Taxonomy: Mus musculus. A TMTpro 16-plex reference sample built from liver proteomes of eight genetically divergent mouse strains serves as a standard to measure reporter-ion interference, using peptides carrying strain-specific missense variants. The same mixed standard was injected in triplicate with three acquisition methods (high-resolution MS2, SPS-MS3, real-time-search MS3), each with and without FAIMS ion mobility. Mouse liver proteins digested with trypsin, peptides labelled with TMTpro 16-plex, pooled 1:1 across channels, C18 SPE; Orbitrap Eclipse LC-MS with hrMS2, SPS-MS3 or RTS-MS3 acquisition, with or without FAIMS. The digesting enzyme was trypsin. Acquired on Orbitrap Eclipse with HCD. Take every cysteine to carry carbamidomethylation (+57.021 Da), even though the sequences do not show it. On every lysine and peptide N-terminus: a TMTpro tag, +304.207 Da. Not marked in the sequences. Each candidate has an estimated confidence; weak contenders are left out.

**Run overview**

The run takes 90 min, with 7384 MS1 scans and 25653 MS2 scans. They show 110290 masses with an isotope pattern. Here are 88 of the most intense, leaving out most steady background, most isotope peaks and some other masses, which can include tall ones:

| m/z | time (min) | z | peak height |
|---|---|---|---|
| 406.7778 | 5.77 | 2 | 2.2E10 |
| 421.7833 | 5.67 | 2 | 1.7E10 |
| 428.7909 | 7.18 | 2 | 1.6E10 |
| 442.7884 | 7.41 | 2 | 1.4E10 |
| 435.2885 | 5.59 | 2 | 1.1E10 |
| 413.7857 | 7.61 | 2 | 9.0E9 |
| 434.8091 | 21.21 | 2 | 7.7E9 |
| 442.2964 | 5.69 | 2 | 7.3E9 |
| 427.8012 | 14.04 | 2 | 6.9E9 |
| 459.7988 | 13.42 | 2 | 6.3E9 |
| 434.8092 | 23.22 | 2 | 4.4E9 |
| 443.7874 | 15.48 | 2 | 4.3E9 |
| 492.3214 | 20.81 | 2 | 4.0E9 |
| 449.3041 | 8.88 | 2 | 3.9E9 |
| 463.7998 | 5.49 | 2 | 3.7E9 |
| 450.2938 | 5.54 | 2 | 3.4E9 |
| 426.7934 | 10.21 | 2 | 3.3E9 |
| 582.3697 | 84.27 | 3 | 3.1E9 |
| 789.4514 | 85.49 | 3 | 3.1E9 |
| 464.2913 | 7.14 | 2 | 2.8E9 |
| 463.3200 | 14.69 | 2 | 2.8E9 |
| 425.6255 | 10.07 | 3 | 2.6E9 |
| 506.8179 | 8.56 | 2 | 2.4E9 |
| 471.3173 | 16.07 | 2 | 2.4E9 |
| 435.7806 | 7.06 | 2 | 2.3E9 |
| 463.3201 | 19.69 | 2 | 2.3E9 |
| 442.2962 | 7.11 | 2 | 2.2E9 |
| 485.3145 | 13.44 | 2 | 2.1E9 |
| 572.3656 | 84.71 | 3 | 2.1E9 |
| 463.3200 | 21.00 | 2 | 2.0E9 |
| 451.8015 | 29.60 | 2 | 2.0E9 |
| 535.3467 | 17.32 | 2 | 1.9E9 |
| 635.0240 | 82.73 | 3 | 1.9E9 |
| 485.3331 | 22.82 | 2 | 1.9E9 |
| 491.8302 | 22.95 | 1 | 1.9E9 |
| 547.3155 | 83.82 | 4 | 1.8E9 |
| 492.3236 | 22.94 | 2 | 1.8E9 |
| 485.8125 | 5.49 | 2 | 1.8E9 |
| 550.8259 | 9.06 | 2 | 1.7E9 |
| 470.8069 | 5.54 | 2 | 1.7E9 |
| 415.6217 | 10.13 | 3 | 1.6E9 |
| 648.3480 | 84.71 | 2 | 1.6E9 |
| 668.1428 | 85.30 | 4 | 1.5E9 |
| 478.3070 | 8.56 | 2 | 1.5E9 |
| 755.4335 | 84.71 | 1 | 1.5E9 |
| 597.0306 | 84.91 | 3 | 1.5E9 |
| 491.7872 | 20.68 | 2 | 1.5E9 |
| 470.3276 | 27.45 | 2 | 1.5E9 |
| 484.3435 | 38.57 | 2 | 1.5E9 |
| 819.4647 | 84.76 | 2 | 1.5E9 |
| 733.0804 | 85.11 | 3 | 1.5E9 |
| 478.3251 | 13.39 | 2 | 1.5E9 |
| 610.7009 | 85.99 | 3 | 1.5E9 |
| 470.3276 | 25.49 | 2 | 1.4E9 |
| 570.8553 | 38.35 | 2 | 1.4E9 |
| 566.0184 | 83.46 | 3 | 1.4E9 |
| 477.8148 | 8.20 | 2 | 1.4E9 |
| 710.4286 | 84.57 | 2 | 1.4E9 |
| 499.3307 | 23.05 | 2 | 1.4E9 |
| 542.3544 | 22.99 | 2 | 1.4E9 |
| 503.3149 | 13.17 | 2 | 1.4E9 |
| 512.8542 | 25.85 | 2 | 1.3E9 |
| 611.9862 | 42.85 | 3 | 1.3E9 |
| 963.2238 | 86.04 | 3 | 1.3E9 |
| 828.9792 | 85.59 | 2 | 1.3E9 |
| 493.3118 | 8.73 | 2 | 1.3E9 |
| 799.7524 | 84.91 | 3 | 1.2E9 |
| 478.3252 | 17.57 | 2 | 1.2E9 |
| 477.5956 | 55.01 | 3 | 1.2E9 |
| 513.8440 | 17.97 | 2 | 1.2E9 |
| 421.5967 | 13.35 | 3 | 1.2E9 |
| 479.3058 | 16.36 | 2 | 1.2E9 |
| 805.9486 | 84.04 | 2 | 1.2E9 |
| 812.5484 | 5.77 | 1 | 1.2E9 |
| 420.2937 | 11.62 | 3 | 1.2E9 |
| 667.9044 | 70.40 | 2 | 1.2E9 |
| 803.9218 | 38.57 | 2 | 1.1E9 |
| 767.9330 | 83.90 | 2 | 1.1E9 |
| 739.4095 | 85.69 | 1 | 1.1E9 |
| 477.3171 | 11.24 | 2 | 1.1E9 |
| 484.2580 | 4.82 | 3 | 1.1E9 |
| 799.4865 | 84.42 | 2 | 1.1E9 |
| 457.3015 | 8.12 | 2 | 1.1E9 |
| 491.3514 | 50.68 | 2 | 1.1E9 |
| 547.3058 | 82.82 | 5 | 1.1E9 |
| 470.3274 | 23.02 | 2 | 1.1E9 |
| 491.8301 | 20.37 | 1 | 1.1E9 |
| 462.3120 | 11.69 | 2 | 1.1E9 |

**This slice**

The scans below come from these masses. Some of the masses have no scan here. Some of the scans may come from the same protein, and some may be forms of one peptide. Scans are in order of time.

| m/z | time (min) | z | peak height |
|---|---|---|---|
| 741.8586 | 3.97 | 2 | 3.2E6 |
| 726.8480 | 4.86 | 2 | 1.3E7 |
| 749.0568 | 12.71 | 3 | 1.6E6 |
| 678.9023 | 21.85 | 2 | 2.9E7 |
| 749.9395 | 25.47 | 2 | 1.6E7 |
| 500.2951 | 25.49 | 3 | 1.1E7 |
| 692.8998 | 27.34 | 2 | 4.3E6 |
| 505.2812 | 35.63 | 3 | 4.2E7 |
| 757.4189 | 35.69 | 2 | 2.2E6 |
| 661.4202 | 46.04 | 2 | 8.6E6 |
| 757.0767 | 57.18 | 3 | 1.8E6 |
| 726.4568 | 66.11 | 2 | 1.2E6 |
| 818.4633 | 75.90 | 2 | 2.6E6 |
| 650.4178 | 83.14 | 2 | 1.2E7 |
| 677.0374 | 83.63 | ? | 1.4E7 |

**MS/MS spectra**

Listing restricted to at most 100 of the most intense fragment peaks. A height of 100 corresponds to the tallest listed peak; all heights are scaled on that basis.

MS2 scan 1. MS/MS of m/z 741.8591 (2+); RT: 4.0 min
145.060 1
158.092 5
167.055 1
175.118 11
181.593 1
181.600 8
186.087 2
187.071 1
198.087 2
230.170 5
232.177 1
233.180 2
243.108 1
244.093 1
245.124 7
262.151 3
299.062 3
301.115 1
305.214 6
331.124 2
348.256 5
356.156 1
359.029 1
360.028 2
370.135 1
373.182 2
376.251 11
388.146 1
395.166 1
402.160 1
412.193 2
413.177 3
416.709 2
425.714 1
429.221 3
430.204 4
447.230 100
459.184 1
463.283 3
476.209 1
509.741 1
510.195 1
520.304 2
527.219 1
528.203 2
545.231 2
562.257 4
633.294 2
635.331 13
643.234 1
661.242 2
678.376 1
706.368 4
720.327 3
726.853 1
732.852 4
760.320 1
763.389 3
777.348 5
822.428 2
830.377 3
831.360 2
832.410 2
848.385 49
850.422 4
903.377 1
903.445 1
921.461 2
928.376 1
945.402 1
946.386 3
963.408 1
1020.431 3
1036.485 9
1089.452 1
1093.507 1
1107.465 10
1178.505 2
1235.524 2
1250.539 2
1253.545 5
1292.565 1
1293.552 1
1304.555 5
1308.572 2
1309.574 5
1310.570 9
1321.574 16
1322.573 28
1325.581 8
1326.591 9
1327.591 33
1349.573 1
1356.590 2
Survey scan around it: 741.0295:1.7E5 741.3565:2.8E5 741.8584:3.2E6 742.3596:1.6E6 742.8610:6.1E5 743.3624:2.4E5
Proposed peptides:
- ASGDAGSADGQSR (confidence 0.99)
Labelled peaks:
| m/z | ion |
|---|---|
| 145.060 | int(SG) |
| 158.092 | y1-NH3 |
| 175.118 | y1 |
| 186.087 | int(GQ) |
| 187.071 | int(DA) |
| 244.093 | int(GDA) |
| 245.124 | y2-NH3 |
| 262.151 | y2 |
| 301.115 | int(DGQ) |
| 305.214 | cleaved tag |
| 331.124 | int(SGDA) |
| 348.256 | a1 |
| 373.182 | y3-NH3 |
| 376.251 | b1 |
| 388.146 | int(DGQS) |
| 429.221 | y4-H2O |
| 430.204 | y4-NH3 |
| 447.230 | y4 |
| 463.283 | b2 |
| 520.304 | b3 |
| 545.231 | y5-NH3 |
| 562.257 | y5 |
| 633.294 | y6 |
| 635.331 | b4 |
| 678.376 | a5 |
| 706.368 | b5 |
| 720.327 | y7 |
| 732.852 | p-H2O++ |
| 760.320 | y8-NH3 |
| 763.389 | b6 |
| 777.348 | y8 |
| 822.428 | a7 |
| 830.377 | y9-H2O |
| 831.360 | y9-NH3 |
| 832.410 | b7-H2O |
| 848.385 | y9 |
| 850.422 | b7 |
| 903.445 | b8-H2O |
| 921.461 | b8 |
| 945.402 | y10-H2O |
| 946.386 | y10-NH3 |
| 963.408 | y10 |
| 1020.431 | y11 |
| 1036.485 | b9 |
| 1089.452 | y12-H2O |
| 1093.507 | b10 |
| 1107.465 | y12 |

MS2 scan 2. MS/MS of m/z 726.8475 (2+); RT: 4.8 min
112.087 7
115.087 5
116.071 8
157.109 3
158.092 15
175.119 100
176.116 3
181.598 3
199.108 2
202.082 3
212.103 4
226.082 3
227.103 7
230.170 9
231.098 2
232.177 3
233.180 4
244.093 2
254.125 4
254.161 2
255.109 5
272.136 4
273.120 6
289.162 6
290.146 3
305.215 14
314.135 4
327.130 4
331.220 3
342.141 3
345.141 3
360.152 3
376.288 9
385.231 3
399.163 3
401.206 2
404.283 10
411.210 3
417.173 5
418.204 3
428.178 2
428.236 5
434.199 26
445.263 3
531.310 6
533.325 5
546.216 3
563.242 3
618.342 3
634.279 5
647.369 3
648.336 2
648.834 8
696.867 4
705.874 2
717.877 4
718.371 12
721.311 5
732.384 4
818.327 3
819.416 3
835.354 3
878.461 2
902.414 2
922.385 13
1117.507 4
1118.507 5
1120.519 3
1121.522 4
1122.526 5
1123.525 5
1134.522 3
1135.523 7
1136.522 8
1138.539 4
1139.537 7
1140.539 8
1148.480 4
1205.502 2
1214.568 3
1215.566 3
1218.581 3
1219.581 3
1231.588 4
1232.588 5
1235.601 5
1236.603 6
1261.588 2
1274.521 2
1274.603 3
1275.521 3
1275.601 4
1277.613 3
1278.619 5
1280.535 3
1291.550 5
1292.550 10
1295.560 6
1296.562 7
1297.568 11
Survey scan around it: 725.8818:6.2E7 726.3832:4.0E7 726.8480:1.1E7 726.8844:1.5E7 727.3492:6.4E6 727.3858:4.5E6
Proposed peptides:
- PESNSAEGSDR (confidence 0.99)
Labelled peaks:
| m/z | ion |
|---|---|
| 112.087 | Imm-R-NH3 |
| 157.109 | y1-H2O |
| 158.092 | y1-NH3 |
| 175.119 | y1 |
| 272.136 | y2-H2O |
| 273.120 | y2-NH3 |
| 290.146 | y2 |
| 305.215 | cleaved tag |
| 345.141 | int(SAEG) |
| 360.152 | y3-NH3 |
| 417.173 | y4-NH3 |
| 434.199 | y4 |
| 531.310 | b2 |
| 546.216 | y5-NH3 |
| 563.242 | y5 |
| 618.342 | b3 |
| 634.279 | y6 |
| 721.311 | y7 |
| 732.384 | b4 |
| 818.327 | y8-NH3 |
| 819.416 | b5 |
| 835.354 | y8 |
| 922.385 | y9 |

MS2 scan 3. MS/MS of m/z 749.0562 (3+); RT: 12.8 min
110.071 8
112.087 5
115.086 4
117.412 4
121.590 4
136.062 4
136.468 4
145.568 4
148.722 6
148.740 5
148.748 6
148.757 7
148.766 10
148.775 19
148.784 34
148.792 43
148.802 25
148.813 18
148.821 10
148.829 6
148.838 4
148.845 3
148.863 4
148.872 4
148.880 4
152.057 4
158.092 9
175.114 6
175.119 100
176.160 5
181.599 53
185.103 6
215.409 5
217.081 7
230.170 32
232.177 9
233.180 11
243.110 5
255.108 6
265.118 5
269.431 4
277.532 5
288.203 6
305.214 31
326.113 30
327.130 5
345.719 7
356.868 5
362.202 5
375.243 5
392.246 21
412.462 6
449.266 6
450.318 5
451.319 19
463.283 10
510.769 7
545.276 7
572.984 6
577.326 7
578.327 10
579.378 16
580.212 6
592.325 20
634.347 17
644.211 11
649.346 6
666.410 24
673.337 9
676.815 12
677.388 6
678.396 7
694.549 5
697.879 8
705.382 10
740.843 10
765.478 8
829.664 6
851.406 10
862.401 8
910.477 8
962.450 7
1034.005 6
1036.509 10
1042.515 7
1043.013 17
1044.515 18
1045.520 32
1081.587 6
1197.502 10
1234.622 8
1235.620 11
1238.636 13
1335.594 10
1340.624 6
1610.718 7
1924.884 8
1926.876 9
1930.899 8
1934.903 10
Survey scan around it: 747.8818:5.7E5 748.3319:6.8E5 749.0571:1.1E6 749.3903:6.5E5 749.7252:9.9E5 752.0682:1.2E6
Proposed peptides:
- SAEGSDRSEEQVSGAK (confidence 0.99)
Labelled peaks:
| m/z | ion |
|---|---|
| 112.087 | Imm-R-NH3 |
| 305.214 | cleaved tag |
| 392.246 | b1 |
| 451.319 | y1 |
| 463.283 | b2 |
| 579.378 | y3 |
| 592.325 | b3 |
| 649.346 | b4 |
| 666.410 | y4 |
| 676.815 | b10++ |
| 697.879 | y10++ |
| 740.843 | b11++ |
| 765.478 | y5 |
| 851.406 | b6 |
| 862.401 | b14++ |
| 1335.594 | b10-NH3 |

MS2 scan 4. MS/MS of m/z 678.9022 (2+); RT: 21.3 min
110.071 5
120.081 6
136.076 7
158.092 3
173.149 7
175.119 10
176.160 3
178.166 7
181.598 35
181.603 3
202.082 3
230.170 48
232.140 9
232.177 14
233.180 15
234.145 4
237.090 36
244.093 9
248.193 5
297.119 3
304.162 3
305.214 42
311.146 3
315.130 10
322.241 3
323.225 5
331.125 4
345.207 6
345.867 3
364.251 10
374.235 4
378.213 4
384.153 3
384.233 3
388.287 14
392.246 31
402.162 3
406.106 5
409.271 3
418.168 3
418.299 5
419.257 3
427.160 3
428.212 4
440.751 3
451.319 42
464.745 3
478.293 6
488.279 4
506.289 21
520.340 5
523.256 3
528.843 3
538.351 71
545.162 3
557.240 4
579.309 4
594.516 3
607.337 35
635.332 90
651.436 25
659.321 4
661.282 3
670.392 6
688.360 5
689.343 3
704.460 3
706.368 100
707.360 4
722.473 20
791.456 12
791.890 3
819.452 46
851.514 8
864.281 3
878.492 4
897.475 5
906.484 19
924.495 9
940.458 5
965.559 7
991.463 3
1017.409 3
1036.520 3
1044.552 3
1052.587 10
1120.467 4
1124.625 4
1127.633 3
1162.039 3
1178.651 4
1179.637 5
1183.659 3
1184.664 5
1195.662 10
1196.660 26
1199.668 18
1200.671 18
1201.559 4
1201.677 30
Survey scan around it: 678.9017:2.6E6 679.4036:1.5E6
Proposed peptides:
- SNEAISK (confidence 0.99)
Labelled peaks:
| m/z | ion |
|---|---|
| 244.093 | int(NE) |
| 297.119 | int(NEA-H2O) |
| 305.214 | cleaved tag |
| 315.130 | int(NEA) |
| 364.251 | a1 |
| 392.246 | b1 |
| 428.212 | int(NEAI) |
| 451.319 | y1 |
| 478.293 | a2 |
| 488.279 | b2-H2O |
| 506.289 | b2 |
| 520.340 | y2-H2O |
| 538.351 | y2 |
| 607.337 | a3 |
| 635.332 | b3 |
| 651.436 | y3 |
| 670.392 | p-NH3++ |
| 688.360 | b4-H2O |
| 689.343 | b4-NH3 |
| 704.460 | y4-H2O |
| 706.368 | b4 |
| 722.473 | y4 |
| 791.456 | a5 |
| 819.452 | b5 |
| 851.514 | y5 |
| 878.492 | a6 |
| 906.484 | b6 |
| 965.559 | y6 |

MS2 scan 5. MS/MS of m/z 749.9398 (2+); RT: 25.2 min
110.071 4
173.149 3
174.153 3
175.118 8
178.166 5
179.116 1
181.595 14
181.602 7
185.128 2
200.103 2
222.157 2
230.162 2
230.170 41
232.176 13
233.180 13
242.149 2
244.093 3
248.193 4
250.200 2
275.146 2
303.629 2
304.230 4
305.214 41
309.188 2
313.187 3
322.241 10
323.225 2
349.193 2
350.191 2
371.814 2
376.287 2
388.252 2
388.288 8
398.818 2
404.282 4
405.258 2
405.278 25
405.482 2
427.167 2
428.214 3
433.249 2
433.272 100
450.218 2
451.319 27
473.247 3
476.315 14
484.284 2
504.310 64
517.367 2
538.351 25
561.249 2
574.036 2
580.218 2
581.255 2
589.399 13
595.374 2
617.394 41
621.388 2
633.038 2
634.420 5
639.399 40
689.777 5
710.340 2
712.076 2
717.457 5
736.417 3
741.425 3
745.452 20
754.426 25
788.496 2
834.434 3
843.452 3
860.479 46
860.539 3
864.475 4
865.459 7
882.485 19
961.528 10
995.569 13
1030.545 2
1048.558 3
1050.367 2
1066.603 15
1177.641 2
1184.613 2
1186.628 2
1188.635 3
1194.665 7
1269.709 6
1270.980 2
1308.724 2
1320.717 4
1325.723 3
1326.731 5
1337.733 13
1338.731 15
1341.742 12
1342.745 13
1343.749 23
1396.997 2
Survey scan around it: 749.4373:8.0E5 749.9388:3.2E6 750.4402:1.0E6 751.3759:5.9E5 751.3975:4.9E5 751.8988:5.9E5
Proposed peptides:
- QALQDTSK (confidence 0.99)
Labelled peaks:
| m/z | ion |
|---|---|
| 185.128 | int(AL) |
| 242.149 | int(LQ) |
| 244.093 | int(QD) |
| 305.214 | cleaved tag |
| 313.187 | int(ALQ) |
| 405.278 | a1 |
| 428.214 | int(ALQD) |
| 433.272 | b1 |
| 451.319 | y1 |
| 476.315 | a2 |
| 504.310 | b2 |
| 538.351 | y2 |
| 589.399 | a3 |
| 617.394 | b3 |
| 621.388 | y3-H2O |
| 639.399 | y3 |
| 717.457 | a4 |
| 736.417 | y4-H2O |
| 741.425 | p-NH3++ |
| 745.452 | b4 |
| 754.426 | y4 |
| 843.452 | b5-NH3 |
| 860.479 | b5 |
| 864.475 | y5-H2O |
| 865.459 | y5-NH3 |
| 882.485 | y5 |
| 961.528 | b6 |
| 995.569 | y6 |
| 1030.545 | b7-H2O |
| 1048.558 | b7 |
| 1066.603 | y7 |

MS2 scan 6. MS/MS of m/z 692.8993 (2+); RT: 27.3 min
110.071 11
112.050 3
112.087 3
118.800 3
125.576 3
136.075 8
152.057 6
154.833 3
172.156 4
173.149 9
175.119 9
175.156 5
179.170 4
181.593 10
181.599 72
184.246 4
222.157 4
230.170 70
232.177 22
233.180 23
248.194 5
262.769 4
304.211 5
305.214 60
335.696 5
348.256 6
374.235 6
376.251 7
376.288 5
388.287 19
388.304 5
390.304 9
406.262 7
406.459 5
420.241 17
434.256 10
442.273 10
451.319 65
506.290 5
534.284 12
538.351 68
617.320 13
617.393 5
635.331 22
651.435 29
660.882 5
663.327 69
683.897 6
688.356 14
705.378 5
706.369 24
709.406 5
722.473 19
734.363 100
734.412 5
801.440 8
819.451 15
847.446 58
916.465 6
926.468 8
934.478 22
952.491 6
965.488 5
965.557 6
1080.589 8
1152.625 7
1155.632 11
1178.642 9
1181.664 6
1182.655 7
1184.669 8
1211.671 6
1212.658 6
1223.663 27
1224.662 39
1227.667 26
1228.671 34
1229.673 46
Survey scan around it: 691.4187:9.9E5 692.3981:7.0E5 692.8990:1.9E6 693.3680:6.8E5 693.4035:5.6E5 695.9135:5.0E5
Against scan 4, this peptide measures about 27.99 Da heavier. Shared peaks include that scan's y1, y2, y3, y4 and y6. Shifted by that mass: that scan's b1 to 420.241, b2 to 534.284, b3 to 663.327, b4 to 734.363, b5 to 847.446.
Proposed peptides:
- S[Formyl]NEAISK (confidence 0.90)
Labelled peaks:
| m/z | ion |
|---|---|
| 305.214 | cleaved tag |
| 420.241 | b1 |
| 451.319 | y1 |
| 506.290 | a2 |
| 534.284 | b2 |
| 538.351 | y2 |
| 635.331 | a3 |
| 651.435 | y3 |
| 663.327 | b3 |
| 683.897 | p-H2O++ |
| 706.369 | a4 |
| 722.473 | y4 |
| 734.363 | b4 |
| 819.451 | a5 |
| 847.446 | b5 |
| 916.465 | b6-H2O |
| 934.478 | b6 |
| 965.557 | y6 |

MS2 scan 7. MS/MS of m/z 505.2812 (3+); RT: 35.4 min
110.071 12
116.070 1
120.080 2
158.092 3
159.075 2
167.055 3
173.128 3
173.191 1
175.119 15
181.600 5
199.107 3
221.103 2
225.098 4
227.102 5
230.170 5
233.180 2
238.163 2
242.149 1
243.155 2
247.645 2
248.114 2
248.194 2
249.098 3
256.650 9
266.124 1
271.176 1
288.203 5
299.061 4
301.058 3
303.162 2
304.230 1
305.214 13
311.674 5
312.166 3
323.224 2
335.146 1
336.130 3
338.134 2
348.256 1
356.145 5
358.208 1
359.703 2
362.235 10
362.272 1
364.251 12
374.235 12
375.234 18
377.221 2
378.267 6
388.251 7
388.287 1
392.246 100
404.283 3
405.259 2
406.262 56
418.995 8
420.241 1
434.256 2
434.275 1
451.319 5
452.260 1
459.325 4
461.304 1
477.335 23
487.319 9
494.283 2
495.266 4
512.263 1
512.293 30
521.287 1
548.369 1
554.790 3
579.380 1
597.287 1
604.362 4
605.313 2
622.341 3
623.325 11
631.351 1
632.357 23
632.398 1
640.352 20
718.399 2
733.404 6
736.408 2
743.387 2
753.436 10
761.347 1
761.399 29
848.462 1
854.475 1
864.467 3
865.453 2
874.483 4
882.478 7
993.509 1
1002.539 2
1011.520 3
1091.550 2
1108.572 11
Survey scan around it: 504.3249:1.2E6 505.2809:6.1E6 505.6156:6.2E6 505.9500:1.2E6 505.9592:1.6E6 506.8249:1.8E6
Proposed peptides:
- TPEELQHSLR (confidence 0.99)
Labelled peaks:
| m/z | ion |
|---|---|
| 110.071 | Imm-H |
| 158.092 | y1-NH3 |
| 175.119 | y1 |
| 199.107 | int(PE-CO) |
| 225.098 | int(HS) |
| 227.102 | int(PE) |
| 242.149 | int(LQ) |
| 247.645 | y4-H2O++ |
| 256.650 | y4++ |
| 266.124 | int(QH) |
| 271.176 | y2-NH3 |
| 288.203 | y2 |
| 305.214 | cleaved tag |
| 311.674 | y5-H2O++ |
| 312.166 | y5-NH3++ |
| 338.134 | int(PEE-H2O) |
| 356.145 | int(PEE) |
| 358.208 | y3-NH3 |
| 375.234 | y3 |
| 377.221 | y6++ |
| 378.267 | a1 |
| 406.262 | b1 |
| 494.283 | y4-H2O |
| 495.266 | y4-NH3 |
| 512.293 | y4 |
| 554.790 | y9++ |
| 597.287 | int(PEELQ) |
| 604.362 | a3 |
| 622.341 | y5-H2O |
| 623.325 | y5-NH3 |
| 632.357 | b3 |
| 640.352 | y5 |
| 733.404 | a4 |
| 736.408 | y6-NH3 |
| 743.387 | b4-H2O |
| 753.436 | y6 |
| 761.399 | b4 |
| 864.467 | y7-H2O |
| 865.453 | y7-NH3 |
| 874.483 | b5 |
| 882.478 | y7 |
| 993.509 | y8-H2O |
| 1002.539 | b6 |
| 1011.520 | y8 |
| 1091.550 | y9-NH3 |
| 1108.572 | y9 |

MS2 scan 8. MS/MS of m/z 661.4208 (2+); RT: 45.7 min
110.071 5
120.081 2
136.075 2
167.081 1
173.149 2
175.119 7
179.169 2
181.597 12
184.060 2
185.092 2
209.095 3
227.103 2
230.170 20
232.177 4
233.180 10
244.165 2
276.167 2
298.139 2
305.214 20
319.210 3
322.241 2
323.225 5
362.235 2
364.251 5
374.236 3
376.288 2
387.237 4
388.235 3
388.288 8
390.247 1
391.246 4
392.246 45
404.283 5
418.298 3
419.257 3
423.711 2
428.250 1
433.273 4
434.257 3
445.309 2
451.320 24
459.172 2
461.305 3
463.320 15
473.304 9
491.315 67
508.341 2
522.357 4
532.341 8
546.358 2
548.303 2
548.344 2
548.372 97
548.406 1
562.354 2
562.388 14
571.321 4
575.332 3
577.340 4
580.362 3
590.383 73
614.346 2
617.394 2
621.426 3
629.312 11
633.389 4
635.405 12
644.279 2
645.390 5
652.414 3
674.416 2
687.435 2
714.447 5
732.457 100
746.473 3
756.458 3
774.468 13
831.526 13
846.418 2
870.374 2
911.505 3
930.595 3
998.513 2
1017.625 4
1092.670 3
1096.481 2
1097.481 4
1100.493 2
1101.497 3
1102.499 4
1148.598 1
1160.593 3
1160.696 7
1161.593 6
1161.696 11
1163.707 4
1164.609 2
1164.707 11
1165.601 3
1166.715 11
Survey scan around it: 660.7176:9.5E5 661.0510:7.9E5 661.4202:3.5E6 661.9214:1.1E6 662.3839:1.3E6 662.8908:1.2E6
Proposed peptides:
- SVVPSPK (confidence 0.99)
Labelled peaks:
| m/z | ion |
|---|---|
| 167.081 | int(PS-H2O) |
| 185.092 | int(PS) |
| 305.214 | cleaved tag |
| 364.251 | a1 |
| 392.246 | b1 |
| 451.320 | y1 |
| 463.320 | a2 |
| 473.304 | b2-H2O |
| 491.315 | b2 |
| 548.372 | y2 |
| 562.388 | a3 |
| 590.383 | b3 |
| 617.394 | y3-H2O |
| 635.405 | y3 |
| 652.414 | p-H2O++ |
| 687.435 | b4 |
| 714.447 | y4-H2O |
| 732.457 | y4 |
| 746.473 | a5 |
| 756.458 | b5-H2O |
| 774.468 | b5 |
| 831.526 | y5 |
| 930.595 | y6 |

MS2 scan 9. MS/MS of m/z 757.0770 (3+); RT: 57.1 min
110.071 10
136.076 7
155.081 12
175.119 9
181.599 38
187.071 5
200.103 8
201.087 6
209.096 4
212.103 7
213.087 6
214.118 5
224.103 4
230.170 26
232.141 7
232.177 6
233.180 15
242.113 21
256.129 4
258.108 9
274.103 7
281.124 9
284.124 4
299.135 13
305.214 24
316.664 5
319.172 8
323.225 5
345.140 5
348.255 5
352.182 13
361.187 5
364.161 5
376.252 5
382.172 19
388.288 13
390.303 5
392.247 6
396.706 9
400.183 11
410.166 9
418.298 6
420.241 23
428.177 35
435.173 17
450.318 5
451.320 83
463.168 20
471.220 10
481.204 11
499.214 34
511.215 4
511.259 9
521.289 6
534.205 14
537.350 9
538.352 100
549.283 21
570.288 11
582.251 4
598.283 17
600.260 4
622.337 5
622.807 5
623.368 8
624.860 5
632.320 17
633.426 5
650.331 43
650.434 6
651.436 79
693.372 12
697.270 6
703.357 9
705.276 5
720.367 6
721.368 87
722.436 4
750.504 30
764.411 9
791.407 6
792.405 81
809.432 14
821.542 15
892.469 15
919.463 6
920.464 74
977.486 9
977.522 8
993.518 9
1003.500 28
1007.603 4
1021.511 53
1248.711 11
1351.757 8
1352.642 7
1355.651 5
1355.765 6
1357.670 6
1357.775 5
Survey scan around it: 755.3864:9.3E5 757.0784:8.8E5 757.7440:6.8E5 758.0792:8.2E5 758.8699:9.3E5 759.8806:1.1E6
Proposed peptides:
- DETAAQTPGSGEAVLSK (confidence 0.99)
Labelled peaks:
| m/z | ion |
|---|---|
| 155.081 | int(PG) |
| 187.071 | int(GE) |
| 200.103 | int(AQ) |
| 201.087 | int(EA) |
| 224.103 | int(PGS-H2O) |
| 242.113 | int(PGS) |
| 256.129 | int(TPG) |
| 258.108 | int(GEA) |
| 274.103 | int(SGE) |
| 299.135 | int(PGSG) |
| 305.214 | cleaved tag |
| 345.140 | int(SGEA) |
| 392.247 | a1 |
| 420.241 | b1 |
| 428.177 | int(PGSGE) |
| 451.320 | y1 |
| 499.214 | int(PGSGEA) |
| 521.289 | a2 |
| 538.352 | y2 |
| 549.283 | b2 |
| 622.337 | a3 |
| 624.860 | y10++ |
| 632.320 | b3-H2O |
| 633.426 | y3-H2O |
| 650.331 | b3 |
| 651.436 | y3 |
| 693.372 | a4 |
| 703.357 | b4-H2O |
| 721.368 | b4 |
| 750.504 | y4 |
| 764.411 | a5 |
| 792.405 | b5 |
| 821.542 | y5 |
| 892.469 | a6 |
| 920.464 | b6 |
| 993.518 | a7 |
| 1003.500 | b7-H2O |
| 1007.603 | y7 |
| 1021.511 | b7 |
| 1248.711 | y10 |

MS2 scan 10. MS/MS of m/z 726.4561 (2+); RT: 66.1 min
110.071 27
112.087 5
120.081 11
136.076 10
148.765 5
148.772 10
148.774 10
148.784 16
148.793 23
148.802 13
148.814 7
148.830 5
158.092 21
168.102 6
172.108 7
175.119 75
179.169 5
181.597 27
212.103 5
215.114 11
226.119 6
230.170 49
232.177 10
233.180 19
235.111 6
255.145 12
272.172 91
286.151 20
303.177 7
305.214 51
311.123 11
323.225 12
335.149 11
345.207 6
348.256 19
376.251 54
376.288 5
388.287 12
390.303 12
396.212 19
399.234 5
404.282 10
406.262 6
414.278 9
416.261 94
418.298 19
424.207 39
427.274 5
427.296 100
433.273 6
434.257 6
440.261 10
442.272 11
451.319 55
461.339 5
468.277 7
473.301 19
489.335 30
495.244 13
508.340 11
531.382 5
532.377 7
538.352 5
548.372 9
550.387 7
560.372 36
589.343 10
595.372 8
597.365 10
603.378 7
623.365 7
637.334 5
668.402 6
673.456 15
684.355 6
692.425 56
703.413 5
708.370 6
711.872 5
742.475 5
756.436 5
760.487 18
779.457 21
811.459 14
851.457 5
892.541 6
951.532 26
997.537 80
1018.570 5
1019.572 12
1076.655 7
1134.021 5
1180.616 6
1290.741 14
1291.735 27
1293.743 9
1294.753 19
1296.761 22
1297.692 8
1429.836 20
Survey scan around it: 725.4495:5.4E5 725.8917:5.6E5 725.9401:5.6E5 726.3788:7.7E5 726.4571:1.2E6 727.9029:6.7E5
Proposed peptides:
- ALALSPGSK (confidence 0.99)
Labelled peaks:
| m/z | ion |
|---|---|
| 305.214 | cleaved tag |
| 348.256 | a1 |
| 376.251 | b1 |
| 451.319 | y1 |
| 461.339 | a2 |
| 489.335 | b2 |
| 532.377 | a3 |
| 538.352 | y2 |
| 560.372 | b3 |
| 595.372 | y3 |
| 673.456 | b4 |
| 692.425 | y4 |
| 742.475 | b5-H2O |
| 760.487 | b5 |
| 779.457 | y5 |
| 892.541 | y6 |
| 1076.655 | y8 |

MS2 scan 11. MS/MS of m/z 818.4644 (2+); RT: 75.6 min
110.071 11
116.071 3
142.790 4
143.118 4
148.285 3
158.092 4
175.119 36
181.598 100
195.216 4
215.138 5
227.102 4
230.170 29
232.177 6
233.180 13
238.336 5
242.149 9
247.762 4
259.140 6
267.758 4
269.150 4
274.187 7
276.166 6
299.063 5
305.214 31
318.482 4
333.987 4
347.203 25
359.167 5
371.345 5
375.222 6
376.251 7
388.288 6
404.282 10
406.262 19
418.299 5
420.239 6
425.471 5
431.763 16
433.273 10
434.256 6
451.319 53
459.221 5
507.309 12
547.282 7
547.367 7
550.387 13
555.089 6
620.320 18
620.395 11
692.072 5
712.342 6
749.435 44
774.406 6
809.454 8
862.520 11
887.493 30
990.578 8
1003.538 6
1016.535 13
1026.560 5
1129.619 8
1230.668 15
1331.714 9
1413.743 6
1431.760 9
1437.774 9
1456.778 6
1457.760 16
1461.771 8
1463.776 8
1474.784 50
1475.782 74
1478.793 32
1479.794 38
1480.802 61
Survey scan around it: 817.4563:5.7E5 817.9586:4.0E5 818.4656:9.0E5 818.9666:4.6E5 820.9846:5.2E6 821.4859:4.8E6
Proposed peptides:
- TTIELQVAEATR (confidence 0.99)
Labelled peaks:
| m/z | ion |
|---|---|
| 158.092 | y1-NH3 |
| 175.119 | y1 |
| 259.140 | y2-NH3 |
| 276.166 | y2 |
| 305.214 | cleaved tag |
| 347.203 | y3 |
| 406.262 | b1 |
| 459.221 | y4-NH3 |
| 507.309 | b2 |
| 547.282 | y5 |
| 620.395 | b3 |
| 749.435 | b4 |
| 774.406 | y7 |
| 809.454 | p-H2O++ |
| 862.520 | b5 |
| 887.493 | y8 |
| 990.578 | b6 |
| 1016.535 | y9 |
| 1129.619 | y10 |
| 1230.668 | y11 |

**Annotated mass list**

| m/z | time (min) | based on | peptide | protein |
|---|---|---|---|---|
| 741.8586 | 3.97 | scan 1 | ASGDAGSADGQSR | Pigr |
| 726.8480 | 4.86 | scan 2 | PESNSAEGSDR | Hacl1 |
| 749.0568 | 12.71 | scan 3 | SAEGSDRSEEQVSGAK | Hacl1 |
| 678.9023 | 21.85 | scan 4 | SNEAISK | Hacl1 |
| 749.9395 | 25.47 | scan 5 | QALQDTSK | Hacl1 |
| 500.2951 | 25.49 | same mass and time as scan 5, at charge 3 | QALQDTSK | Hacl1 |
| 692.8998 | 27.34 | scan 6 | S[Formyl]NEAISK | Hacl1 |
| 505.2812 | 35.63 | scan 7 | TPEELQHSLR | Hacl1 |
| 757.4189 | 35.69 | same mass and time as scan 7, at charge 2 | TPEELQHSLR | Hacl1 |
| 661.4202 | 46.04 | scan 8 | SVVPSPK | Tubb4b (or a close relative) |
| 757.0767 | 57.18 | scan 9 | DETAAQTPGSGEAVLSK | Mia3 |
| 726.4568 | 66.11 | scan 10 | ALALSPGSK | Ldhd |
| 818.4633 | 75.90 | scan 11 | TTIELQVAEATR | Pigr |
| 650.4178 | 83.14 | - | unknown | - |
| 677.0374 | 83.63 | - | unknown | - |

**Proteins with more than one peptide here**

- Scans 1 and 11: 2 peptides of Polymeric immunoglobulin receptor (Pigr, O70570). These scans cover residues 450-461 and 628-640 of its 771 residues.
- Scans 2, 3, 4, 5, 6 and 7: 5 peptides of 2-hydroxyacyl-CoA lyase 1 (Hacl1, Q9QXE0). These scans cover residues 2-21, 362-368 and 537-554 of its 581 residues.